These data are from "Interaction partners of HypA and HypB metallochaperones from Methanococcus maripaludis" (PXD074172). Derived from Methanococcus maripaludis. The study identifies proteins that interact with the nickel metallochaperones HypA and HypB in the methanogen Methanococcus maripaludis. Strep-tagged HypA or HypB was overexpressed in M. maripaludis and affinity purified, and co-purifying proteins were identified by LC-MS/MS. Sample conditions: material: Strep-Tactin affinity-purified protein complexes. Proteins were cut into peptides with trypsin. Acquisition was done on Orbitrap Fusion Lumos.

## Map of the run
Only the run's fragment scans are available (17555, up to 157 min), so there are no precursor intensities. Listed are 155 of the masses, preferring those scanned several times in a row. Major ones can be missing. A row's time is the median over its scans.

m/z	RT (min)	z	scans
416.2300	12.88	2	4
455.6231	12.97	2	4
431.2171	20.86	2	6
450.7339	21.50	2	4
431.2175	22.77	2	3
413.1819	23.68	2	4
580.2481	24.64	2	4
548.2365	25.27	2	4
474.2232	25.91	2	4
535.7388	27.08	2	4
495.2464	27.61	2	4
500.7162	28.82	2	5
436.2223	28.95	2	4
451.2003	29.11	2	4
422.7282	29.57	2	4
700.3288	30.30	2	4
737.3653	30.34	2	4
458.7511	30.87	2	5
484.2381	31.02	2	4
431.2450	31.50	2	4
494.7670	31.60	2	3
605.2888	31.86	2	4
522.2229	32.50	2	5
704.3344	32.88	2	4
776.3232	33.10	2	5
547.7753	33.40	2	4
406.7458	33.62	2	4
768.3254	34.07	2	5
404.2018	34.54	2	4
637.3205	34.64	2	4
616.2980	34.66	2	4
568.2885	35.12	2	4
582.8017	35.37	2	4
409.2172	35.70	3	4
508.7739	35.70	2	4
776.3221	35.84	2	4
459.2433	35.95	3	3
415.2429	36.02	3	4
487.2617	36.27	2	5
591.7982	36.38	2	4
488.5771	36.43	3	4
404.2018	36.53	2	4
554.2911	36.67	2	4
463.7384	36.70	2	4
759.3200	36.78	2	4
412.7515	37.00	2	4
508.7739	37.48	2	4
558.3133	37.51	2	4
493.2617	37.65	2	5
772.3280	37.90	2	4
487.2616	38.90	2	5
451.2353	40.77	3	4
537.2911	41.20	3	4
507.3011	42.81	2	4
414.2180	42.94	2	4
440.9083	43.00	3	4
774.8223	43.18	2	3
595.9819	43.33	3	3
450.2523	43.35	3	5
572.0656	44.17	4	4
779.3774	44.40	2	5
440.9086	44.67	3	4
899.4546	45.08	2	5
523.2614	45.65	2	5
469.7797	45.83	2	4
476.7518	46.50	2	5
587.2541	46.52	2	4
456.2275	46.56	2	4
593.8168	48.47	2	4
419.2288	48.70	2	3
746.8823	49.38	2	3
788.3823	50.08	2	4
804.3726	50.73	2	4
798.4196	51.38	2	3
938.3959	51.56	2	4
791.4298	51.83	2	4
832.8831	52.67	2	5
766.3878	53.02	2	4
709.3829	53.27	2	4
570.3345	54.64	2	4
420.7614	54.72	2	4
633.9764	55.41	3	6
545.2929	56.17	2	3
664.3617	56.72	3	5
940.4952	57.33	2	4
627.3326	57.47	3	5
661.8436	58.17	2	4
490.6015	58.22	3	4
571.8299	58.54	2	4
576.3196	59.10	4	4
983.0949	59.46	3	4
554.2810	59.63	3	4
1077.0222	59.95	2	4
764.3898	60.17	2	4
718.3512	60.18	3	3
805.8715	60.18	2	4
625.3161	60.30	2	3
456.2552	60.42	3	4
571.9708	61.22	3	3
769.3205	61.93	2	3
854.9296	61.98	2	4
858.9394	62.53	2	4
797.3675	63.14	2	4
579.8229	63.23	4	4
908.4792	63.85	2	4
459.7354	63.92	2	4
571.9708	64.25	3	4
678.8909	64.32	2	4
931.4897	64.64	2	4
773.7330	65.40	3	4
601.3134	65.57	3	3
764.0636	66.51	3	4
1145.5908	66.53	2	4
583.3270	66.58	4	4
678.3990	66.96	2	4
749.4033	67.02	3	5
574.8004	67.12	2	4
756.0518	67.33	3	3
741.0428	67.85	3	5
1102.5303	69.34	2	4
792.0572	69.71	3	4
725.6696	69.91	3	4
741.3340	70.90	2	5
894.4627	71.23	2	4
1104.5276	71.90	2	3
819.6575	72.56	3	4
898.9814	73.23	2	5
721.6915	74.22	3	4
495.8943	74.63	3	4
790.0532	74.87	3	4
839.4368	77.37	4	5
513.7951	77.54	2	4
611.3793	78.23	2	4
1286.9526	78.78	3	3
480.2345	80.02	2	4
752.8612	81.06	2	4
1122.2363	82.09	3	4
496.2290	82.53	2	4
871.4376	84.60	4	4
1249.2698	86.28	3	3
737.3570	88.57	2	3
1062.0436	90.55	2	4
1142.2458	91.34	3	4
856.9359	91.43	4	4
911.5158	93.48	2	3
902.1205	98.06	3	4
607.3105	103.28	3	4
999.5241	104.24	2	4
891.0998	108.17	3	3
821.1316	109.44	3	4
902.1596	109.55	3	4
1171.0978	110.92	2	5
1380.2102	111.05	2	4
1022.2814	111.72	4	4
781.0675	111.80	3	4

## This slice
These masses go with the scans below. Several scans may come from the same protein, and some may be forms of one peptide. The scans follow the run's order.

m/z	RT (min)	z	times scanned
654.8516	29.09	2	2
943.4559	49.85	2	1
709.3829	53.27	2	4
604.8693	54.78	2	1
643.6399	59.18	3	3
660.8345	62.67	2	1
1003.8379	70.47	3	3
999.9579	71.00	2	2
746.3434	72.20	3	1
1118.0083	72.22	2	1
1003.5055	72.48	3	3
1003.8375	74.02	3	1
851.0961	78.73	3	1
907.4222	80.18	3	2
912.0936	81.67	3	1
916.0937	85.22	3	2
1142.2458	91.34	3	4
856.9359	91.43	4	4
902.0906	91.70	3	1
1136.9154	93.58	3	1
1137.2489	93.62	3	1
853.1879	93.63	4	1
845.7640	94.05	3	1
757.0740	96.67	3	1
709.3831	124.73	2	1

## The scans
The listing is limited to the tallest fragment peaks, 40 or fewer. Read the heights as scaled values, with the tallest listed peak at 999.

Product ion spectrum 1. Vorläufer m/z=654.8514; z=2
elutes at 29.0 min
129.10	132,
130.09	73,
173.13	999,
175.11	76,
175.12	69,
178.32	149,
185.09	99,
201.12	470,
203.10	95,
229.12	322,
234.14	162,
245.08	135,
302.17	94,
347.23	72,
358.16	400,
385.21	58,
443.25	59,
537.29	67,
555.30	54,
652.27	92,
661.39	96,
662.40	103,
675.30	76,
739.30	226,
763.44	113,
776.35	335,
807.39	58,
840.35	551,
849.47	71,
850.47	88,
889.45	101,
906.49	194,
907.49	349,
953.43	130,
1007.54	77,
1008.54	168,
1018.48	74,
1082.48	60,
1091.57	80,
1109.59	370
Identified fragments: 234.14 -> y2 +SK; 347.23 -> y3 +I; 661.39 -> y7; 849.47 -> y9 +ST; 906.49 -> y10 +G; 1007.54 -> y11 +T; 201.12 -> b2 +TV; 302.17 -> b3 +T; 129.10 -> y1-H2O; 130.09 -> y1-NH3; 385.21 -> b4-H2O; 173.13 -> a2
Assignment: TVTTGSTGGTVISK 99%
Likely interfering peptide: IDEITSSEM(+15.99)NR [z=2] - 175.12 -> y1; 229.12 -> b2; 358.16 -> b3; 652.27 -> y5; 739.30 -> y6; 840.35 -> y7; 953.43 -> y8; 1082.48 -> y9

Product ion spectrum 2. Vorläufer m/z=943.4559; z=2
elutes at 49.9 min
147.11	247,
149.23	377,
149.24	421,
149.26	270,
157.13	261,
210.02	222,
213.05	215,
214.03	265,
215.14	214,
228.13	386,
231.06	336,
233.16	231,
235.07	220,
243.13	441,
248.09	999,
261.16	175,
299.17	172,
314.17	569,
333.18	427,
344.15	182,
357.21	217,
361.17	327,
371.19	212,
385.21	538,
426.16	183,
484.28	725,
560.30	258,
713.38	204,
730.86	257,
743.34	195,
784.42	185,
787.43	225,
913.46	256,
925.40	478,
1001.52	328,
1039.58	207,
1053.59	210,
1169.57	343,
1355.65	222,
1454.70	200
Identified fragments: 248.09 -> y2 +ND; 361.17 -> y3 +L; 243.13 -> b2 +LE; 314.17 -> b3 +A; 385.21 -> b4 +A; 484.28 -> b5 +V; 713.38 -> b7 +TQ; 784.42 -> b8 +A; 913.46 -> b9 +E; 1169.57 -> b11 +QQ; 1355.65 -> b13 +GE; 1454.70 -> b14 +V; 231.06 -> y2-NH3; 344.15 -> y3-NH3; 215.14 -> a2; 357.21 -> a4; 228.13 -> internal LN; 299.17 -> internal ALN; 371.19 -> internal EAAV
Assignment: LEAAVTQAEQQGEVALND 99%

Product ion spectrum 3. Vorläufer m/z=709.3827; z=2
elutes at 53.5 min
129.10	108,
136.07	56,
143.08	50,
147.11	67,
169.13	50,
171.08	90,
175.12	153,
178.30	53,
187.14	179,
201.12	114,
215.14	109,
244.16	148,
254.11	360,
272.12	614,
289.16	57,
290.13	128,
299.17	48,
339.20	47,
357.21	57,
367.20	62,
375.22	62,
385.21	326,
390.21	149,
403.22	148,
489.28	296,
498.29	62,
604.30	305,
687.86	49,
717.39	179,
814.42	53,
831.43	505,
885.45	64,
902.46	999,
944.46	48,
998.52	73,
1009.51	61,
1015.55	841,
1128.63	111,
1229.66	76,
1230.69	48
Identified fragments: 175.12 -> y1 +R; 289.16 -> y2 +N; 390.21 -> y3 +T; 489.28 -> y4 +V; 604.30 -> y5 +D; 717.39 -> y6 +I; 831.43 -> y7 +N; 902.46 -> y8 +A; 1015.55 -> y9 +L; 1128.63 -> y10 +I; 290.13 -> b3 +STT; 403.22 -> b4 +I; 885.45 -> y8-NH3; 998.52 -> y9-NH3; 171.08 -> b2-H2O; 272.12 -> b3-H2O; 385.21 -> b4-H2O; 498.29 -> b5-H2O; 375.22 -> a4; 187.14 -> internal TI-CO; 201.12 -> internal VT; 215.14 -> internal TI; 299.17 -> internal LAN
Assignment: STTILANIDVTNR 99%

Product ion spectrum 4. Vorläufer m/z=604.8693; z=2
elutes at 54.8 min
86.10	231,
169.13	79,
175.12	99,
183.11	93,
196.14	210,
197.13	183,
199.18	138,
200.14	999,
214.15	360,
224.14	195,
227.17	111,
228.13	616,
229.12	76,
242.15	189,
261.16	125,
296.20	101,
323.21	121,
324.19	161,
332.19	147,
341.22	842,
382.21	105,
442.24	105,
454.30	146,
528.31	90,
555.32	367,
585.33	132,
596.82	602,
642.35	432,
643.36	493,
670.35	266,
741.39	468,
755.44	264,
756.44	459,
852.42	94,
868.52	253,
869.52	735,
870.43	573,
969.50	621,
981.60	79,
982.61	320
Identified fragments: 261.16 -> y2 +NK; 332.19 -> y3 +A; 528.31 -> y5 +PV; 585.33 -> y6 +G; 642.35 -> y7 +G; 755.44 -> y8 +I; 868.52 -> y9 +L; 981.60 -> y10 +I; 228.13 -> b2 +NL; 341.22 -> b3 +I; 454.30 -> b4 +L; 323.21 -> b3-H2O; 324.19 -> b3-NH3; 200.14 -> a2; 382.21 -> internal PVAN; 86.10 -> L/I immonium
Assignment: NLILIGGPVANK 99%

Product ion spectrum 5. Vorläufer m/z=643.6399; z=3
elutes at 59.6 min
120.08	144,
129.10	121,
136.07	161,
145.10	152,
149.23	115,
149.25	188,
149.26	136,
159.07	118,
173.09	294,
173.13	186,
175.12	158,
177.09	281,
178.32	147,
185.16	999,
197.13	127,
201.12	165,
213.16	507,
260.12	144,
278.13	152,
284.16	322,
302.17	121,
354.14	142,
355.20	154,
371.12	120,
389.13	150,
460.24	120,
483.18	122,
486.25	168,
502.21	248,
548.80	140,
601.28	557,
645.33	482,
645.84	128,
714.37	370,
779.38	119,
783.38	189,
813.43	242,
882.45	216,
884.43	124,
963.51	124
Identified fragments: -
Assignment: no peptide assigned

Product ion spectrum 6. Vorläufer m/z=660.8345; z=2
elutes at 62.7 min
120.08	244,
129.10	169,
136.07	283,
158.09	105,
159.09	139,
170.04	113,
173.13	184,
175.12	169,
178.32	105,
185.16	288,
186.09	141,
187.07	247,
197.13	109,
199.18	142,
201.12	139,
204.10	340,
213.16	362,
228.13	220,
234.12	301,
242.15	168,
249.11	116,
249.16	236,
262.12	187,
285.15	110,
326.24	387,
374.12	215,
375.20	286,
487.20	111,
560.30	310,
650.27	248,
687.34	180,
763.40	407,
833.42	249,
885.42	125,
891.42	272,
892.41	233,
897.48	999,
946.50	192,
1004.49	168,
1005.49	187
Identified fragments: 204.10 -> y2 +NA; 650.27 -> b5; 891.42 -> b7 +IQ; 1004.49 -> b8 +I; 186.09 -> y2-H2O; 187.07 -> y2-NH3; 249.16 -> a2; 136.07 -> Y immonium; 1005.49 -> b8 M+1
Assignment: LYDEEIQILNA 80%

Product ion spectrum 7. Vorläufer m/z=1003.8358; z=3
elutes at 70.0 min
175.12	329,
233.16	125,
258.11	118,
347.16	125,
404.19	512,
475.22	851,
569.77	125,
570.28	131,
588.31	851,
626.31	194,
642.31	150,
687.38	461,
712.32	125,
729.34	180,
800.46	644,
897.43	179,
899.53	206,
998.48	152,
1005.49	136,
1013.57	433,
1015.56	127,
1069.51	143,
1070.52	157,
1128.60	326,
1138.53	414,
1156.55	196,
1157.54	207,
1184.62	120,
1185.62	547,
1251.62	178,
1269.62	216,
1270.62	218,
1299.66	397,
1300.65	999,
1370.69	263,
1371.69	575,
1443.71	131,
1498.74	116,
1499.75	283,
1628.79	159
Identified fragments: 175.12 -> y1 +R; 347.16 -> y3 +GD; 404.19 -> y4 +G; 475.22 -> y5 +A; 588.31 -> y6 +I; 687.38 -> y7 +V; 800.46 -> y8 +L; 899.53 -> y9 +V; 1013.57 -> y10 +N; 1128.60 -> y11 +N(+0.98); 1185.62 -> y12 +G; 1299.66 -> y13 +N; 1370.69 -> y14 +A; 1498.74 -> y16 +GA; 1184.62 -> y25^2; 642.31 -> b6; 729.34 -> b7 +S; 897.43 -> b9 +PA; 998.48 -> b10 +T; 1069.51 -> b11 +A; 1156.55 -> b12 +S; 1269.62 -> b13 +L; 712.32 -> b7-NH3; 1138.53 -> b12-H2O; 1251.62 -> b13-H2O; 258.11 -> internal EGA; 1070.52 -> b11 M+1; 1157.54 -> b12 M+1; 1270.62 -> b13 M+1
Assignment: IDIGNESPATASLIEGAANGN(+0.98)NVLVIAGGDR 95%

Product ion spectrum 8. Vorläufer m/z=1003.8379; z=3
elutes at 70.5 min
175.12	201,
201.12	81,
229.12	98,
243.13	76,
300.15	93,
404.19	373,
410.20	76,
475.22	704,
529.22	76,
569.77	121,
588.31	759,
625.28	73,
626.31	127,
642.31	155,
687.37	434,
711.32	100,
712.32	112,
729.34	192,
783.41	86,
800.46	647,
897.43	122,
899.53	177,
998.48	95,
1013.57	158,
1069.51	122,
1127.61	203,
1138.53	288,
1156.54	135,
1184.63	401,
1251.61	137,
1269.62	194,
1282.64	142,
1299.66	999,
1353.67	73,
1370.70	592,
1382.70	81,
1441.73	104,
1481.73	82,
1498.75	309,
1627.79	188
Same precursor as scan 7 and at about the same time. A modification may sit on another residue here, which would move the fragments between the two sites. The peaks in common include scan 7's y6, y7, y8, y9, y10, y13, y14 and y16.
Identified fragments: 175.12 -> y1 +R; 404.19 -> y4 +GGD; 475.22 -> y5 +A; 588.31 -> y6 +I; 687.37 -> y7 +V; 800.46 -> y8 +L; 899.53 -> y9 +V; 1013.57 -> y10 +N; 1127.61 -> y11 +N; 1184.63 -> y12 +G; 1299.66 -> y13 +N(+0.98); 1370.70 -> y14 +A; 1441.73 -> y15 +A; 1498.75 -> y16 +G; 1627.79 -> y17 +E; 229.12 -> b2 +ID; 642.31 -> b6; 729.34 -> b7 +S; 897.43 -> b9 +PA; 998.48 -> b10 +T; 1069.51 -> b11 +A; 1156.54 -> b12 +S; 1269.62 -> b13 +L; 1382.70 -> b14 +I; 1282.64 -> y13-NH3; 1353.67 -> y14-NH3; 1481.73 -> y16-NH3; 625.28 -> b6-NH3; 711.32 -> b7-H2O; 1138.53 -> b12-H2O; 1251.61 -> b13-H2O; 201.12 -> a2; 243.13 -> internal IE; 300.15 -> internal IEG
Assignment: IDIGNESPATASLIEGAAN(+0.98)GNNVLVIAGGDR 99%

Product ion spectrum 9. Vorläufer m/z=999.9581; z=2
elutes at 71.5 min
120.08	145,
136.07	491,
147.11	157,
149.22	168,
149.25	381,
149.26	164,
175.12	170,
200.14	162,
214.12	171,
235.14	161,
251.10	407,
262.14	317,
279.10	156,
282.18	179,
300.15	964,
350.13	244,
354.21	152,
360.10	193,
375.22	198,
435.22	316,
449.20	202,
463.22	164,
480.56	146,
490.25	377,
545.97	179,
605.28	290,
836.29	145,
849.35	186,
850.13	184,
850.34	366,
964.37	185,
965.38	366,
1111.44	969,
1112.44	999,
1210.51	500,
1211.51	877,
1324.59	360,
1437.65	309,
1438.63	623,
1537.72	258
Identified fragments: 147.11 -> y1 +K; 262.14 -> y2 +D; 375.22 -> y3 +L; 490.25 -> y4 +D; 605.28 -> y5 +D; 849.35 -> y7 +DE; 964.37 -> y8 +D; 1111.44 -> y9 +F; 1210.51 -> y10 +V; 1437.65 -> y12 +NL; 300.15 -> b3 +IAD; 463.22 -> b4 +Y; 435.22 -> a4; 214.12 -> internal VN; 251.10 -> internal DY-CO; 279.10 -> internal DY; 350.13 -> internal ADY; 360.10 -> internal DDE; 449.20 -> internal ADYV; 120.08 -> F immonium; 136.07 -> Y immonium; 1112.44 -> y9 M+1
Assignment: IADYVNLVFDDEDDLDK 99%

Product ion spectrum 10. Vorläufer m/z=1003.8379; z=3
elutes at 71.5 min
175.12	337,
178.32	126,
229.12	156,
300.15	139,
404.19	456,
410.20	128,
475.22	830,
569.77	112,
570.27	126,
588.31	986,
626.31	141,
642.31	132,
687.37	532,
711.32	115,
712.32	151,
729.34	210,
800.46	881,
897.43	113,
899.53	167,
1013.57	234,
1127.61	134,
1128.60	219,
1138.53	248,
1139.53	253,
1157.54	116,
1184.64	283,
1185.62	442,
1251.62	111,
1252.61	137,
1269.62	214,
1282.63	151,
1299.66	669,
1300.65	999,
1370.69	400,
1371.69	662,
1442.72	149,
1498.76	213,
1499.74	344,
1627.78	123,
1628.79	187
Same precursor as scan 8. The peaks in common include scan 8's y9, y10, y11, y12, y13, y14, y16 and y17.
Identified fragments: 175.12 -> y1 +R; 404.19 -> y4 +GGD; 475.22 -> y5 +A; 588.31 -> y6 +I; 687.37 -> y7 +V; 800.46 -> y8 +L; 899.53 -> y9 +V; 1013.57 -> y10 +N; 1127.61 -> y11 +N; 1184.64 -> y12 +G; 1299.66 -> y13 +N(+0.98); 1370.69 -> y14 +A; 1498.76 -> y16 +GA; 1627.78 -> y17 +E; 229.12 -> b2 +ID; 642.31 -> b6; 729.34 -> b7 +S; 897.43 -> b9 +PA; 1269.62 -> b13; 1282.63 -> y13-NH3; 711.32 -> b7-H2O; 712.32 -> b7-NH3; 1138.53 -> b12-H2O; 1139.53 -> b12-NH3; 1251.62 -> b13-H2O; 1252.61 -> b13-NH3; 300.15 -> internal IEG; 1300.65 -> y13 M+1; 1371.69 -> y14 M+1; 1628.79 -> y17 M+1
Assignment: IDIGNESPATASLIEGAAN(+0.98)GNNVLVIAGGDR 70%; else IDIGNESPATASLIEGAANGN(+0.98)NVLVIAGGDR 25%
Same sequence; the site is what is uncertain.

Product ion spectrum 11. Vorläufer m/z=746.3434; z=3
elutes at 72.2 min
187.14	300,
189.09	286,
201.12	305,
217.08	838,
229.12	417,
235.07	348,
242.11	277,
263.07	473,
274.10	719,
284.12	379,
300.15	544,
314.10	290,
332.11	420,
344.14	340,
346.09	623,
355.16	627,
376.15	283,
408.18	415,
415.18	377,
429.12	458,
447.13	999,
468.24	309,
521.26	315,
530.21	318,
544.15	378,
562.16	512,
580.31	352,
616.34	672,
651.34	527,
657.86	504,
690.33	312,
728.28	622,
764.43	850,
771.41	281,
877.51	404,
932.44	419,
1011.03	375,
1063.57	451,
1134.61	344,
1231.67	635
Identified fragments: 690.33 -> y6; 932.44 -> y8 +IE; 274.10 -> b3 +SGE; 355.16 -> b4-H2O
Assignment: SGEVPEILM(+15.99)DSEIELDEADK isolated at M+2 20%; else SGEVPEIIM(+15.99)DSEIELDEADK isolated at M+2 20%
The I/L forms fit the peaks equally well.

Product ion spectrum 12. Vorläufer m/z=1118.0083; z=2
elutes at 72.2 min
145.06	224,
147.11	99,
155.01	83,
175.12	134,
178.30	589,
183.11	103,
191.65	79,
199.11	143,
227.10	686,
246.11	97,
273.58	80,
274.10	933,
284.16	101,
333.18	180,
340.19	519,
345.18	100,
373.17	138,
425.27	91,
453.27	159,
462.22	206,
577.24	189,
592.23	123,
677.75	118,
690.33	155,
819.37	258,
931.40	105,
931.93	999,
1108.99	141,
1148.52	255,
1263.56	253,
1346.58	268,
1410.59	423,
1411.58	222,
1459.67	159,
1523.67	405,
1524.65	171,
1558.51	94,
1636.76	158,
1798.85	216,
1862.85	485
Identified fragments: 147.11 -> y1 +K; 333.18 -> y3 +AD; 462.22 -> y4 +E; 577.24 -> y5 +D; 690.33 -> y6 +L; 819.37 -> y7 +E; 1148.52 -> y10 +SEI; 1263.56 -> y11 +D; 1410.59 -> y12 +M(+15.99); 1523.67 -> y13 +L; 1636.76 -> y14 +I; 1862.85 -> y16 +PE; 931.93 -> y16^2; 145.06 -> b2 +SG; 274.10 -> b3 +E; 373.17 -> b4 +V; 1459.67 -> y13-CH4SO; 1798.85 -> y16-CH4SO; 246.11 -> a3; 345.18 -> a4; 199.11 -> internal PE-CO; 227.10 -> internal PE; 340.19 -> internal PEI; 453.27 -> internal PEIL
Assignment: SGEVPEILM(+15.99)DSEIELDEADK 50%; else SGEVPEIIM(+15.99)DSEIELDEADK 50%
The I/L forms fit the peaks equally well.

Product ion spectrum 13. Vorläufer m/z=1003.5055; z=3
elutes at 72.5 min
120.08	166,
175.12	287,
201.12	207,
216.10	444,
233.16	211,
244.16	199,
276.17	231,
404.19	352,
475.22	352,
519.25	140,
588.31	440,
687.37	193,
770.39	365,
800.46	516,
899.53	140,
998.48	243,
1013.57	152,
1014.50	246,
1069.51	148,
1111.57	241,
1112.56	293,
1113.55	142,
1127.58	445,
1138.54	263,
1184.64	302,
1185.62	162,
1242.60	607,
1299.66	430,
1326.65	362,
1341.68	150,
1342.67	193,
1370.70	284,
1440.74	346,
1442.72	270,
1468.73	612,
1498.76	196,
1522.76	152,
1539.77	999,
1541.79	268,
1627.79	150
Compared with scan 7, this peptide measures about 0.99 Da lighter. Recurring here: that scan's y1, y4, y5, y6, y7, y8, y9 and y10. Shifted by that mass: that scan's y12 to 1184.64.
Identified fragments: 175.12 -> y1 +R; 404.19 -> y4 +GGD; 475.22 -> y5 +A; 588.31 -> y6 +I; 687.37 -> y7 +V; 800.46 -> y8 +L; 899.53 -> y9 +V; 1013.57 -> y10 +N; 1184.64 -> y12 +GN; 1440.74 -> y15 +AAN; 998.48 -> b10; 1069.51 -> b11 +A; 1138.54 -> b12-H2O; 201.12 -> a2
Assignment: IDIGNESPATASLIEGAANGNNVLVIAGGDR 90%

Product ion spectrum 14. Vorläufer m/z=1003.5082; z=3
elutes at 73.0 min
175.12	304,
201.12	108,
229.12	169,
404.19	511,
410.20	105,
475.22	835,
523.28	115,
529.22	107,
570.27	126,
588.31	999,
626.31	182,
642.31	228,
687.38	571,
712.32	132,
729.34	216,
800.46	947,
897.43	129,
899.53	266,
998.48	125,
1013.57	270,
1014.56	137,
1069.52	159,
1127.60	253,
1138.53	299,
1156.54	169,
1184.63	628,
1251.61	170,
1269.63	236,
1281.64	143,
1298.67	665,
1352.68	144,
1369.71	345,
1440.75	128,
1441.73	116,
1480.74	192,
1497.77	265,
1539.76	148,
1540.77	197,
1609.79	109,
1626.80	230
The same precursor as scan 13. The peaks in common include that scan's y5, y6, y7, y8, y9, y10, y12 and y15.
Identified fragments: 175.12 -> y1 +R; 404.19 -> y4 +GGD; 475.22 -> y5 +A; 588.31 -> y6 +I; 687.38 -> y7 +V; 800.46 -> y8 +L; 899.53 -> y9 +V; 1013.57 -> y10 +N; 1127.60 -> y11 +N; 1184.63 -> y12 +G; 1298.67 -> y13 +N; 1369.71 -> y14 +A; 1440.75 -> y15 +A; 1497.77 -> y16 +G; 1626.80 -> y17 +E; 229.12 -> b2 +ID; 642.31 -> b6; 729.34 -> b7 +S; 897.43 -> b9 +PA; 998.48 -> b10 +T; 1069.52 -> b11 +A; 1156.54 -> b12 +S; 1269.63 -> b13 +L; 1281.64 -> y13-NH3; 1352.68 -> y14-NH3; 1480.74 -> y16-NH3; 1609.79 -> y17-NH3; 712.32 -> b7-NH3; 1138.53 -> b12-H2O; 1251.61 -> b13-H2O; 201.12 -> a2
Assignment: IDIGNESPATASLIEGAANGNNVLVIAGGDR 99%

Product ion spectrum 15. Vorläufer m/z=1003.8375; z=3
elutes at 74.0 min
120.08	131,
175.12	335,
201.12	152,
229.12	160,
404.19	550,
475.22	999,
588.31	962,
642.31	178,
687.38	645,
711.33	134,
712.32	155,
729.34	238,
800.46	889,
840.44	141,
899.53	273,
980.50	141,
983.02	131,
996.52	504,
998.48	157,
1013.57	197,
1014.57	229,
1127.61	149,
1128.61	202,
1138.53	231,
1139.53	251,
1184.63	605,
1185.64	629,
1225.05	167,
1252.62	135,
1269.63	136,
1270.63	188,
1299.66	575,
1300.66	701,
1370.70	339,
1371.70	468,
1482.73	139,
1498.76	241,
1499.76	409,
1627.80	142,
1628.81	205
The same precursor as scan 8, but 4 min later. Shared peaks include scan 8's y9, y10, y11, y12, y13, y14, y16 and y17.
Identified fragments: 175.12 -> y1 +R; 404.19 -> y4 +GGD; 475.22 -> y5 +A; 588.31 -> y6 +I; 687.38 -> y7 +V; 800.46 -> y8 +L; 899.53 -> y9 +V; 1013.57 -> y10 +N; 1127.61 -> y11 +N; 1184.63 -> y12 +G; 1299.66 -> y13 +N(+0.98); 1370.70 -> y14 +A; 1498.76 -> y16 +GA; 1627.80 -> y17 +E; 229.12 -> b2 +ID; 642.31 -> b6; 729.34 -> b7 +S; 998.48 -> b10 +PAT; 1269.63 -> b13 +ASL; 711.33 -> b7-H2O; 1138.53 -> b12-H2O; 201.12 -> a2; 1014.57 -> y10 M+1; 1128.61 -> y11 M+1; 1139.53 -> b12-H2O M+1; 1185.64 -> y12 M+1; 1270.63 -> b13 M+1; 1300.66 -> y13 M+1; 1371.70 -> y14 M+1; 1499.76 -> y16 M+1; 1628.81 -> y17 M+1
Assignment: IDIGNESPATASLIEGAAN(+0.98)GNNVLVIAGGDR 95%

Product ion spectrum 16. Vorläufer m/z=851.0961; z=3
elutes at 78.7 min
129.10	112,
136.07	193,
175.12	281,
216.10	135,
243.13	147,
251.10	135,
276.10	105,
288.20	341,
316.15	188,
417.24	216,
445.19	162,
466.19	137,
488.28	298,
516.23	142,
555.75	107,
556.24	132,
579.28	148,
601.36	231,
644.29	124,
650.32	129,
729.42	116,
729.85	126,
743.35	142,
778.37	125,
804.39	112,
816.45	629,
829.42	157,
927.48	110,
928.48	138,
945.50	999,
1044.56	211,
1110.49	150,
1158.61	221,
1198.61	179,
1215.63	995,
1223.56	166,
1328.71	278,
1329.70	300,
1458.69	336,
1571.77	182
Identified fragments: 175.12 -> y1 +R; 288.20 -> y2 +I; 417.24 -> y3 +E; 488.28 -> y4 +A; 601.36 -> y5 +L; 729.42 -> y6 +Q; 816.45 -> y7 +S; 945.50 -> y8 +E; 1044.56 -> y9 +V; 1158.61 -> y10 +N; 1215.63 -> y11 +G; 1328.71 -> y12 +I; 251.10 -> b2 +YS; 466.19 -> b4 +SQ; 579.28 -> b5 +L; 650.32 -> b6 +A; 778.37 -> b7 +Q; 1110.49 -> b10 +M(+15.99)QG; 1223.56 -> b11 +L; 927.48 -> y8-H2O; 928.48 -> y8-NH3; 1198.61 -> y11-NH3; 216.10 -> internal SQ; 243.13 -> internal EI; 276.10 -> internal QM(+15.99); 316.15 -> internal VES; 136.07 -> Y immonium; 1329.70 -> y12 M+1
Assignment: YSSQLAQM(+15.99)QGLIGNVESQLAEIR 99%

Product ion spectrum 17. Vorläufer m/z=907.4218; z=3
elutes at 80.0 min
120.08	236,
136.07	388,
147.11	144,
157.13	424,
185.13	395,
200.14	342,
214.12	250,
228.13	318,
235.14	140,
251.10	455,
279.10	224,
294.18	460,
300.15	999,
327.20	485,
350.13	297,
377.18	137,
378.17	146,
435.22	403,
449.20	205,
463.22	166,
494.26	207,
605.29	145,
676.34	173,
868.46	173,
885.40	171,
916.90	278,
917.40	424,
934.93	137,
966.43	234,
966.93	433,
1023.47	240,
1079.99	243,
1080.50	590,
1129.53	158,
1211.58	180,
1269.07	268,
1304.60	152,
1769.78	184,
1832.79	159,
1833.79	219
Relative to scan 9, this peptide measures about 721.34 Da heavier. The peaks in common include scan 9's b3, b4 and y1. Moved by the same mass: that scan's y4 to 1211.58 (y10 here), y9 to 1832.79 (y15 here).
Identified fragments: 147.11 -> y1 +K; 294.18 -> y2 +F; 494.26 -> y4 +AE; 868.46 -> y7 +KM(+15.99)V; 1211.58 -> y10 +DLD; 1832.79 -> y15; 916.90 -> y15^2; 966.43 -> y16^2 +V; 1079.99 -> y18^2 +NL; 1129.53 -> y19^2 +V; 185.13 -> b2 +IA; 300.15 -> b3 +D; 463.22 -> b4 +Y; 157.13 -> a2; 435.22 -> a4; 200.14 -> internal NL-CO; 214.12 -> internal VN; 228.13 -> internal NL; 251.10 -> internal DY-CO; 279.10 -> internal DY; 327.20 -> internal VNL; 350.13 -> internal ADY; 377.18 -> internal YVN; 449.20 -> internal ADYV; 120.08 -> F immonium; 136.07 -> Y immonium; 917.40 -> y15^2 M+1; 966.93 -> y16^2 M+1; 1080.50 -> y18^2 M+1; 1833.79 -> y15 M+1
Assignment: IADYVNLVFDDEDDLDKM(+15.99)VAEFK 99%

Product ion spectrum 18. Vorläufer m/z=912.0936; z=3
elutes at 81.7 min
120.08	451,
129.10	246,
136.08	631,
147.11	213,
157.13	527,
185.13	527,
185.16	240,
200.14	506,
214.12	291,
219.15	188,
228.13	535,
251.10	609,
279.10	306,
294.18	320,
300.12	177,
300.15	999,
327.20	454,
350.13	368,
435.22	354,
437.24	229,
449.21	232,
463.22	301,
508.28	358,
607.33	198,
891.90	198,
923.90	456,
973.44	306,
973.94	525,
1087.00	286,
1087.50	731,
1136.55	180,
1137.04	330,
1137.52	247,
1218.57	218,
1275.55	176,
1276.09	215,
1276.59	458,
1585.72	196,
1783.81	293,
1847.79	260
Identified fragments: 147.11 -> y1 +K; 294.18 -> y2 +F; 437.24 -> y3 +E(+14.02); 508.28 -> y4 +A; 923.90 -> y15^2; 973.44 -> y16^2 +V; 1087.00 -> y18^2 +NL; 1136.55 -> y19^2 +V; 185.13 -> b2 +IA; 300.15 -> b3 +D; 463.22 -> b4 +Y; 129.10 -> y1-H2O; 891.90 -> y15-CH4SO^2; 157.13 -> a2; 435.22 -> a4; 200.14 -> internal NL-CO; 214.12 -> internal VN; 228.13 -> internal NL; 251.10 -> internal DY-CO; 279.10 -> internal DY; 327.20 -> internal VNL; 350.13 -> internal ADY; 120.08 -> F immonium; 136.08 -> Y immonium; 973.94 -> y16^2 M+1; 1087.50 -> y18^2 M+1; 1137.04 -> y19^2 M+1
Assignment: IADYVNLVFDDEDDLDKM(+15.99)VAE(+14.02)FK 40%

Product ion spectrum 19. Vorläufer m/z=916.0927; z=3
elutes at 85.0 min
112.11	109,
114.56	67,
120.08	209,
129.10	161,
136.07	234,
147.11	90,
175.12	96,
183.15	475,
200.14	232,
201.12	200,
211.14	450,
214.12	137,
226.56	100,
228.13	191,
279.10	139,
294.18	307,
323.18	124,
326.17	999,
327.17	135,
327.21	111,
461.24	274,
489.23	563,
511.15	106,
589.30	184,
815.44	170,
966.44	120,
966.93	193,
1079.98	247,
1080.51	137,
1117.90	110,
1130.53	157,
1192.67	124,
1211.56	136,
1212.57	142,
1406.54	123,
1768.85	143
Identified fragments: 147.11 -> y1 +K; 294.18 -> y2 +F; 966.44 -> y16^2; 1079.98 -> y18^2 +NL; 211.14 -> b2 +(+26.02)-IA; 326.17 -> b3 +D; 489.23 -> b4 +Y; 815.44 -> b7 +VNL; 129.10 -> y1-H2O; 112.11 -> a1; 183.15 -> a2; 461.24 -> a4; 200.14 -> internal NL-CO; 214.12 -> internal VN; 228.13 -> internal NL; 120.08 -> F immonium; 136.07 -> Y immonium
Assignment: (+26.02)-IADYVNLVFDDEDDLDKM(+15.99)VAEFK 40%

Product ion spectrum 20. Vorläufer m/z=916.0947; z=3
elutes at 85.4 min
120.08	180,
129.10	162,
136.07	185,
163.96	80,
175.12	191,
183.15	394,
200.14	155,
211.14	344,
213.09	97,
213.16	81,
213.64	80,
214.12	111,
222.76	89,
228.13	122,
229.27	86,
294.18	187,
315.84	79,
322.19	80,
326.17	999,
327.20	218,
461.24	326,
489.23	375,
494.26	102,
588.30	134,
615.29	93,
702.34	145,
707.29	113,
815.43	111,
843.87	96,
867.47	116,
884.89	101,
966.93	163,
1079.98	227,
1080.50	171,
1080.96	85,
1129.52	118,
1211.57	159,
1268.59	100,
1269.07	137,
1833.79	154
Identified fragments: 294.18 -> y2 +FK; 494.26 -> y4 +AE; 1079.98 -> y18^2; 1129.52 -> y19^2 +V; 1268.59 -> y21^2 +DY; 211.14 -> b2 +(+26.02)-IA; 326.17 -> b3 +D; 489.23 -> b4 +Y; 588.30 -> b5 +V; 702.34 -> b6 +N; 815.43 -> b7 +L; 129.10 -> y1-H2O; 183.15 -> a2; 461.24 -> a4; 200.14 -> internal NL-CO; 213.16 -> internal LV; 214.12 -> internal VN; 228.13 -> internal NL; 327.20 -> internal VNL; 120.08 -> F immonium; 136.07 -> Y immonium
Assignment: (+26.02)-IADYVNLVFDDEDDLDKM(+15.99)VAEFK 40%

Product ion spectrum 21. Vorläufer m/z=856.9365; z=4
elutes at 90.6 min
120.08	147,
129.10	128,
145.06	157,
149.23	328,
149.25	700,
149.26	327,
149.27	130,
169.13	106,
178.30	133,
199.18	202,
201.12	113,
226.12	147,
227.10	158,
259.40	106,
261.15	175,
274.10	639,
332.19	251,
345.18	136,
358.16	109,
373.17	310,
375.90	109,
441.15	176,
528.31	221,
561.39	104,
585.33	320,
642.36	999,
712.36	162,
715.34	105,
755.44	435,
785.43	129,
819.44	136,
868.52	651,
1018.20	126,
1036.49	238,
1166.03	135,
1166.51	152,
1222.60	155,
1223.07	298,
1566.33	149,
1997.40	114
Identified fragments: 261.15 -> y2 +NK; 332.19 -> y3 +A; 528.31 -> y5 +PV; 585.33 -> y6 +G; 642.36 -> y7 +G; 755.44 -> y8 +I; 868.52 -> y9 +L; 1018.20 -> y28^3; 145.06 -> b2 +SG; 274.10 -> b3 +E; 373.17 -> b4 +V; 712.36 -> b7 +PEI; 1166.03 -> b21^2; 129.10 -> y1-H2O; 345.18 -> a4; 227.10 -> internal PE; 358.16 -> internal ELD
Assignment: SGEVPEILM(+15.99)DSEIELDEADKNLILIGGPVANK 45%; else SGEVPEIIM(+15.99)DSEIELDEADKNLILIGGPVANK 45%
The I/L forms fit the peaks equally well.

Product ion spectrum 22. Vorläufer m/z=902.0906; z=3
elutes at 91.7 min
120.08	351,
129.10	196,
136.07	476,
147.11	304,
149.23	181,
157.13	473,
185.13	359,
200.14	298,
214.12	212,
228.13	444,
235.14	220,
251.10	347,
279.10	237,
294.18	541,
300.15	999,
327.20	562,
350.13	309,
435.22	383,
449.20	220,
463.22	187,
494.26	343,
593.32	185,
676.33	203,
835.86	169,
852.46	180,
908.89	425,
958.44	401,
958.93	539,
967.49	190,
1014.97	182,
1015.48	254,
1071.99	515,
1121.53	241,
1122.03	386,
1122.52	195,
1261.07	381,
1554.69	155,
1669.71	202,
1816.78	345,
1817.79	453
Against scan 17, the neutral mass is about 15.99 Da lighter. Shared peaks include scan 17's b2, b3, b4, y1, y2 and y4. Shifted by that mass, divided by the ion's charge: that scan's y7 to 852.46, y15 to 1816.78, y15^2 to 908.89, y16^2 to 958.44, y18^2 to 1071.99.
Identified fragments: 147.11 -> y1 +K; 294.18 -> y2 +F; 494.26 -> y4 +AE; 593.32 -> y5 +V; 852.46 -> y7 +KM; 967.49 -> y8 +D; 1554.69 -> y13; 1669.71 -> y14 +D; 1816.78 -> y15 +F; 908.89 -> y15^2; 958.44 -> y16^2 +V; 1014.97 -> y17^2 +L; 1071.99 -> y18^2 +N; 1121.53 -> y19^2 +V; 185.13 -> b2 +IA; 300.15 -> b3 +D; 463.22 -> b4 +Y; 676.33 -> b6 +VN; 129.10 -> y1-H2O; 157.13 -> a2; 435.22 -> a4; 200.14 -> internal NL-CO; 214.12 -> internal VN; 228.13 -> internal NL; 251.10 -> internal DY-CO; 279.10 -> internal DY; 327.20 -> internal VNL; 350.13 -> internal ADY; 449.20 -> internal ADYV; 120.08 -> F immonium; 136.07 -> Y immonium; 958.93 -> y16^2 M+1; 1122.03 -> y19^2 M+1; 1817.79 -> y15 M+1
Assignment: IADYVNLVFDDEDDLDKMVAEFK 99%

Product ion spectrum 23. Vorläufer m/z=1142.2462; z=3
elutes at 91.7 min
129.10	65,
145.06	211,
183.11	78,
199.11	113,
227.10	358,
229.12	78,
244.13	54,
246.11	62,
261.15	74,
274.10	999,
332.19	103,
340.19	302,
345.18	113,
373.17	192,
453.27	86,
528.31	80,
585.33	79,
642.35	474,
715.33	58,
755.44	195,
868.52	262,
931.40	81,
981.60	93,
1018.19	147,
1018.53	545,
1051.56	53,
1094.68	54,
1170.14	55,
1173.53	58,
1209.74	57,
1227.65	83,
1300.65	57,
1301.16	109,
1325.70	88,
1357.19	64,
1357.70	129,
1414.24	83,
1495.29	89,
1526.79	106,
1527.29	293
Identified fragments: 261.15 -> y2 +NK; 332.19 -> y3 +A; 528.31 -> y5 +PV; 585.33 -> y6 +G; 642.35 -> y7 +G; 755.44 -> y8 +I; 868.52 -> y9 +L; 981.60 -> y10 +I; 1094.68 -> y11 +L; 1300.65 -> y24^2; 1357.19 -> y25^2 +L; 1526.79 -> y28^2 +PEI; 145.06 -> b2 +SG; 274.10 -> b3 +E; 373.17 -> b4 +V; 129.10 -> y1-H2O; 244.13 -> y2-NH3; 246.11 -> a3; 345.18 -> a4; 199.11 -> internal PE-CO; 227.10 -> internal PE; 229.12 -> internal EV; 340.19 -> internal PEI; 453.27 -> internal PEIL; 715.33 -> internal PEILM(+15.99)D; 1301.16 -> y24^2 M+1; 1357.70 -> y25^2 M+1; 1527.29 -> y28^2 M+1
Assignment: SGEVPEILM(+15.99)DSEIELDEADKNLILIGGPVANK 45%; else SGEVPEIIM(+15.99)DSEIELDEADKNLILIGGPVANK 45%
The I/L forms fit the peaks equally well.

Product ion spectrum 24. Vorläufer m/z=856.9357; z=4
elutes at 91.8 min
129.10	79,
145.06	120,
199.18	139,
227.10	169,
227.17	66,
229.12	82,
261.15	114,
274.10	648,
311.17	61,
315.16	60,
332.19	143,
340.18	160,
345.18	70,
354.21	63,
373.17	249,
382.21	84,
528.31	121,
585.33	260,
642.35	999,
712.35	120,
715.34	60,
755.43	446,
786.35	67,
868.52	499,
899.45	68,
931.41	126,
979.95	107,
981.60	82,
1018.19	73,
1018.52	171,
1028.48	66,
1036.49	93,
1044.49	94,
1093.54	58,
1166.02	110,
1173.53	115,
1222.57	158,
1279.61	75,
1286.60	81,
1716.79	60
Identified fragments: 261.15 -> y2 +NK; 332.19 -> y3 +A; 528.31 -> y5 +PV; 585.33 -> y6 +G; 642.35 -> y7 +G; 755.43 -> y8 +I; 868.52 -> y9 +L; 981.60 -> y10 +I; 1018.19 -> y28^3; 145.06 -> b2 +SG; 274.10 -> b3 +E; 373.17 -> b4 +V; 712.35 -> b7 +PEI; 1166.02 -> b21^2; 1222.57 -> b22^2 +L; 129.10 -> y1-H2O; 315.16 -> y3-NH3; 345.18 -> a4; 199.18 -> internal IL-CO; 227.10 -> internal PE; 227.17 -> internal IL; 229.12 -> internal EV; 311.17 -> internal GGPV; 340.18 -> internal PEI; 382.21 -> internal PVAN; 1018.52 -> y28^3 M+1
Assignment: SGEVPEILM(+15.99)DSEIELDEADKNLILIGGPVANK 45%; else SGEVPEIIM(+15.99)DSEIELDEADKNLILIGGPVANK 45%
The I/L forms fit the peaks equally well.

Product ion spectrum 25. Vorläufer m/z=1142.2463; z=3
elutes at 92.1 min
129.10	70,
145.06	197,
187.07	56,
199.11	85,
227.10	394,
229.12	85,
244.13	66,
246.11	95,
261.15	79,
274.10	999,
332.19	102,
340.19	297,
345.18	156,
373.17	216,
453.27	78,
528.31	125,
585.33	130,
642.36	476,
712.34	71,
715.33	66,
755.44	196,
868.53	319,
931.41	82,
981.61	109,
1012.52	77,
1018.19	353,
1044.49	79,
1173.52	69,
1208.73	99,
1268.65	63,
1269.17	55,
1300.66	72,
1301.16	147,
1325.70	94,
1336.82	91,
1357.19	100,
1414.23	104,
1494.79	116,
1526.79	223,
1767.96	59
Identified fragments: 261.15 -> y2 +NK; 332.19 -> y3 +A; 528.31 -> y5 +PV; 585.33 -> y6 +G; 642.36 -> y7 +G; 755.44 -> y8 +I; 868.53 -> y9 +L; 981.61 -> y10 +I; 1208.73 -> y12 +NL; 1336.82 -> y13 +K; 1300.66 -> y24^2; 1357.19 -> y25^2 +L; 1526.79 -> y28^2 +PEI; 145.06 -> b2 +SG; 274.10 -> b3 +E; 373.17 -> b4 +V; 712.34 -> b7 +PEI; 129.10 -> y1-H2O; 244.13 -> y2-NH3; 1494.79 -> y28-CH4SO^2; 246.11 -> a3; 345.18 -> a4; 187.07 -> internal GE; 199.11 -> internal PE-CO; 227.10 -> internal PE; 229.12 -> internal EV; 340.19 -> internal PEI; 453.27 -> internal PEIL; 715.33 -> internal PEILM(+15.99)D; 1301.16 -> y24^2 M+1
Assignment: SGEVPEILM(+15.99)DSEIELDEADKNLILIGGPVANK 45%; else SGEVPEIIM(+15.99)DSEIELDEADKNLILIGGPVANK 45%
The I/L forms fit the peaks equally well.

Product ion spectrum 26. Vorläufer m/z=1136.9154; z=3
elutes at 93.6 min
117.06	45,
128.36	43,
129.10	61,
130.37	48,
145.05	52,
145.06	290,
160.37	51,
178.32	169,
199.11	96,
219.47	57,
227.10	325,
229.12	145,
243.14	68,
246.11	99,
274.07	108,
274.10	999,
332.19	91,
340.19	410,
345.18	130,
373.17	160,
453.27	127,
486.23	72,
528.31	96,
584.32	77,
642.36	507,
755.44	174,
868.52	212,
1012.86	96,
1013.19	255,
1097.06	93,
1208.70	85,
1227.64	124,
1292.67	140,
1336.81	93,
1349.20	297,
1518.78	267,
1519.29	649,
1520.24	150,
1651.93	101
Identified fragments: 332.19 -> y3 +ANK; 528.31 -> y5 +PV; 642.36 -> y7 +GG; 755.44 -> y8 +I; 868.52 -> y9 +L; 1336.81 -> y13; 1651.93 -> y16 +EAD; 1292.67 -> y24^2; 1349.20 -> y25^2 +L; 1518.78 -> y28^2 +PEI; 145.06 -> b2 +SG; 274.10 -> b3 +E; 373.17 -> b4 +V; 129.10 -> y1-H2O; 117.06 -> a2; 246.11 -> a3; 345.18 -> a4; 199.11 -> internal PE-CO; 227.10 -> internal PE; 229.12 -> internal EV; 340.19 -> internal PEI; 453.27 -> internal PEIL; 1519.29 -> y28^2 M+1
Assignment: SGEVPEILMDSEIELDEADKNLILIGGPVANK 45%; else SGEVPEIIMDSEIELDEADKNLILIGGPVANK 45%
The I/L forms fit the peaks equally well.

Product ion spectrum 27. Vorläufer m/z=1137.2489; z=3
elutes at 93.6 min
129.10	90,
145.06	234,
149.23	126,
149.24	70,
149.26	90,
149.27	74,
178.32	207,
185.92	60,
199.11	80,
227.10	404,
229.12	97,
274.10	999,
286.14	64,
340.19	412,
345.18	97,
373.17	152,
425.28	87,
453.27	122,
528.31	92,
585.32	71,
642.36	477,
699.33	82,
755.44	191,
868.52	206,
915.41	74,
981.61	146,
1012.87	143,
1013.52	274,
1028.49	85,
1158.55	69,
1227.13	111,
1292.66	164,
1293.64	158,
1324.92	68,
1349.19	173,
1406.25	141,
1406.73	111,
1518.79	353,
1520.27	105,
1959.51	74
Identified fragments: 528.31 -> y5; 642.36 -> y7 +GG; 755.44 -> y8 +I; 868.52 -> y9 +L; 981.61 -> y10 +I; 1227.13 -> y23^2; 1292.66 -> y24^2 +M; 1349.19 -> y25^2 +L; 1518.79 -> y28^2 +PEI; 145.06 -> b2 +SG; 274.10 -> b3 +E; 373.17 -> b4 +V; 129.10 -> y1-H2O; 345.18 -> a4; 199.11 -> internal PE-CO; 227.10 -> internal PE; 229.12 -> internal EV; 286.14 -> internal GEV; 340.19 -> internal PEI; 453.27 -> internal PEIL; 699.33 -> internal PEILMD
Assignment: SGEVPEILMDSEIELDEADKNLILIGGPVANK isolated at M+1 45%; else SGEVPEIIMDSEIELDEADKNLILIGGPVANK isolated at M+1 45%
The I/L forms fit the peaks equally well.

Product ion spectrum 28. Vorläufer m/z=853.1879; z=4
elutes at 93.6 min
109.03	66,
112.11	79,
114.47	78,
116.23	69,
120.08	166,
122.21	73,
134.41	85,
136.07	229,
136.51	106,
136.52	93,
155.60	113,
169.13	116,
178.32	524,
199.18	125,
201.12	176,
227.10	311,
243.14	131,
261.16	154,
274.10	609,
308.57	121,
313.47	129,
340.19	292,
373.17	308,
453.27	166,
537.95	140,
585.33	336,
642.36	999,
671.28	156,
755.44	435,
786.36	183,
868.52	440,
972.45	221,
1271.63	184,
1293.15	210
Identified fragments: 261.16 -> y2 +NK; 585.33 -> y6; 642.36 -> y7 +G; 755.44 -> y8 +I; 868.52 -> y9 +L; 274.10 -> b3 +SGE; 373.17 -> b4 +V; 227.10 -> internal PE; 243.14 -> internal EI; 340.19 -> internal PEI; 453.27 -> internal PEIL
Assignment: SGEVPEILMDSEIELDEADKNLILIGGPVANK isolated at M+1 30%; else SGEVPEIIMDSEIELDEADKNLILIGGPVANK isolated at M+1 30%
The I/L forms fit the peaks equally well.

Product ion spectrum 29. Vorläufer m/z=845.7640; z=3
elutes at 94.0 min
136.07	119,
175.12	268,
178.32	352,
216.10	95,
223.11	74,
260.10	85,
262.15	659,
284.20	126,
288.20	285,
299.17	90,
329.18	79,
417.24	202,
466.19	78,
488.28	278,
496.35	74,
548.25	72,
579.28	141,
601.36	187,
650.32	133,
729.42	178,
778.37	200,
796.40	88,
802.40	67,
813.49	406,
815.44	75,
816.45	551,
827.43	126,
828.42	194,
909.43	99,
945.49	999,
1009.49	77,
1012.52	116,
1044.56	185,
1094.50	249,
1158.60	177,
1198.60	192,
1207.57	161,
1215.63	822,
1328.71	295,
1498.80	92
Compared with scan 16, the neutral mass is about 16.00 Da lighter. Recurring here: that scan's y5, y6, y7, y8, y9, y10, y11 and y12. Shifted by that mass: that scan's b10 to 1094.50, b11 to 1207.57.
Identified fragments: 175.12 -> y1 +R; 288.20 -> y2 +I; 417.24 -> y3 +E; 488.28 -> y4 +A; 601.36 -> y5 +L; 729.42 -> y6 +Q; 816.45 -> y7 +S; 945.49 -> y8 +E; 1044.56 -> y9 +V; 1158.60 -> y10 +N; 1215.63 -> y11 +G; 1328.71 -> y12 +I; 1498.80 -> y14 +GL; 466.19 -> b4; 579.28 -> b5 +L; 650.32 -> b6 +A; 778.37 -> b7 +Q; 1094.50 -> b10 +MQG; 1207.57 -> b11 +L; 1198.60 -> y11-NH3; 223.11 -> a2; 216.10 -> internal SQ; 260.10 -> internal QM; 284.20 -> internal GLI; 299.17 -> internal QGL; 136.07 -> Y immonium
Assignment: YSSQLAQMQGLIGNVESQLAEIR 99%

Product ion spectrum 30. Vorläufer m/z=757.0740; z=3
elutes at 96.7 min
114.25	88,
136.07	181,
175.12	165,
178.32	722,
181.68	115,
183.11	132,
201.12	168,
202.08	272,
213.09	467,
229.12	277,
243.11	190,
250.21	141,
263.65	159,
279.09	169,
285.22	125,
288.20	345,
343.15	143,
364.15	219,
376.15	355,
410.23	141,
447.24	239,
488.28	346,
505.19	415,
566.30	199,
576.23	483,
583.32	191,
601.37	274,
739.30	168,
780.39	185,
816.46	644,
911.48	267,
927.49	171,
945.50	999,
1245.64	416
Identified fragments: 175.12 -> y1 +R; 288.20 -> y2 +I; 488.28 -> y4 +AE; 601.37 -> y5 +L; 816.46 -> y7 +SQ; 945.50 -> y8 +E; 1245.64 -> y11 +SNV; 583.32 -> b5; 911.48 -> b8 +QSL; 927.49 -> y8-H2O; 566.30 -> b5-NH3; 780.39 -> b7-H2O; 183.11 -> internal SL-H2O; 201.12 -> internal SL; 202.08 -> internal SN; 229.12 -> internal VE; 243.11 -> internal NQ
Assignment: QLNQVQSLISNVESQLAEIR 90%

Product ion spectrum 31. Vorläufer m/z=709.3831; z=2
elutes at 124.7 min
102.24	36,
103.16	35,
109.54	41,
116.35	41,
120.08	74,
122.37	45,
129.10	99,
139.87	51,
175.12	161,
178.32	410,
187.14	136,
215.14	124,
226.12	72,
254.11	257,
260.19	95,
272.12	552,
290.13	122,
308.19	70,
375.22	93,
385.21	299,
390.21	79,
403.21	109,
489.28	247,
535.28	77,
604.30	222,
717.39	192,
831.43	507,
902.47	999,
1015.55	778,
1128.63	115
The same precursor as scan 3, but 71 min later. Recurring here: scan 3's y3, y4, y5, y6, y7, y8, y9 and y10.
Identified fragments: 175.12 -> y1 +R; 390.21 -> y3 +TN; 489.28 -> y4 +V; 604.30 -> y5 +D; 717.39 -> y6 +I; 831.43 -> y7 +N; 902.47 -> y8 +A; 1015.55 -> y9 +L; 1128.63 -> y10 +I; 290.13 -> b3 +STT; 403.21 -> b4 +I; 272.12 -> b3-H2O; 385.21 -> b4-H2O; 375.22 -> a4; 187.14 -> internal TI-CO; 215.14 -> internal TI
Assignment: STTILANIDVTNR 99%

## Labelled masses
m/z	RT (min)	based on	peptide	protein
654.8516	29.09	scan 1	TVTTGSTGGTVISK	S-layer protein (TIGR01564 family) (Q6LZQ5)
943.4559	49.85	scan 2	LEAAVTQAEQQGEVALND	-
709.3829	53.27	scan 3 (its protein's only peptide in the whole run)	STTILANIDVTNR	Radical SAM protein (A0A8T3VUY9) (rests on one peptide)
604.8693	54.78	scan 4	NLILIGGPVANK	S-layer protein (TIGR01564 family) (Q6LZQ5)
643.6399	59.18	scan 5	no label	-
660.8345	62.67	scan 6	LYDEEIQILNA (uncertain)	-
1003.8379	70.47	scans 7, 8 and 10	IDIGNESPATASLIEGAAN(+0.98)GNNVLVIAGGDR	S-layer protein (TIGR01564 family) (Q6LZQ5)
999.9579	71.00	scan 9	IADYVNLVFDDEDDLDK	S-layer protein (TIGR01564 family) (Q6LZQ5)
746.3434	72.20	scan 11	SGEVPEILM(+15.99)DSEIELDEADK isolated at M+2 (only a guess)	S-layer protein (TIGR01564 family) (Q6LZQ5), if the peptide is right
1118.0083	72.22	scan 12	SGEVPEILM(+15.99)DSEIELDEADK (I or L uncertain)	S-layer protein (TIGR01564 family) (Q6LZQ5)
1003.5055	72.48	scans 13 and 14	IDIGNESPATASLIEGAANGNNVLVIAGGDR	S-layer protein (TIGR01564 family) (Q6LZQ5)
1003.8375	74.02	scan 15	IDIGNESPATASLIEGAAN(+0.98)GNNVLVIAGGDR	S-layer protein (TIGR01564 family) (Q6LZQ5)
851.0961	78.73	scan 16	YSSQLAQM(+15.99)QGLIGNVESQLAEIR	-
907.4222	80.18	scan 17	IADYVNLVFDDEDDLDKM(+15.99)VAEFK	S-layer protein (TIGR01564 family) (Q6LZQ5)
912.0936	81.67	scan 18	IADYVNLVFDDEDDLDKM(+15.99)VAE(+14.02)FK (only a guess)	S-layer protein (TIGR01564 family) (Q6LZQ5), if the peptide is right
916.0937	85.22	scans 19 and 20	(+26.02)-IADYVNLVFDDEDDLDKM(+15.99)VAEFK (only a guess)	S-layer protein (TIGR01564 family) (Q6LZQ5), if the peptide is right
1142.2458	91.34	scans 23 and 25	SGEVPEILM(+15.99)DSEIELDEADKNLILIGGPVANK (I or L uncertain)	S-layer protein (TIGR01564 family) (Q6LZQ5)
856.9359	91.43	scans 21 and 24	SGEVPEILM(+15.99)DSEIELDEADKNLILIGGPVANK (I or L uncertain)	S-layer protein (TIGR01564 family) (Q6LZQ5)
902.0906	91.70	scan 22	IADYVNLVFDDEDDLDKMVAEFK	S-layer protein (TIGR01564 family) (Q6LZQ5)
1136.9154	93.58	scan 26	SGEVPEILMDSEIELDEADKNLILIGGPVANK (I or L uncertain)	S-layer protein (TIGR01564 family) (Q6LZQ5)
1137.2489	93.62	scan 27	SGEVPEILMDSEIELDEADKNLILIGGPVANK isolated at M+1 (I or L uncertain)	S-layer protein (TIGR01564 family) (Q6LZQ5)
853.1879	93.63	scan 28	SGEVPEILMDSEIELDEADKNLILIGGPVANK isolated at M+1 (only a guess)	S-layer protein (TIGR01564 family) (Q6LZQ5), if the peptide is right
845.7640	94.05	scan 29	YSSQLAQMQGLIGNVESQLAEIR	-
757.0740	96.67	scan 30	QLNQVQSLISNVESQLAEIR	-
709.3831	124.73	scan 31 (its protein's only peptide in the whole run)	STTILANIDVTNR	Radical SAM protein (A0A8T3VUY9) (rests on one peptide)

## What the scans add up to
- Scans 1, 4, 7, 8, 9, 10, 12, 13, 14, 15, 17, 21, 22, 23, 24, 25, 26 and 27: 7 peptides of S-layer protein (TIGR01564 family) (MMP0569, Q6LZQ5). These scans cover residues 402-424, 428-473 and 484-514 of its 528 residues. Scans 11, 18, 19, 20 and 28 may belong here too.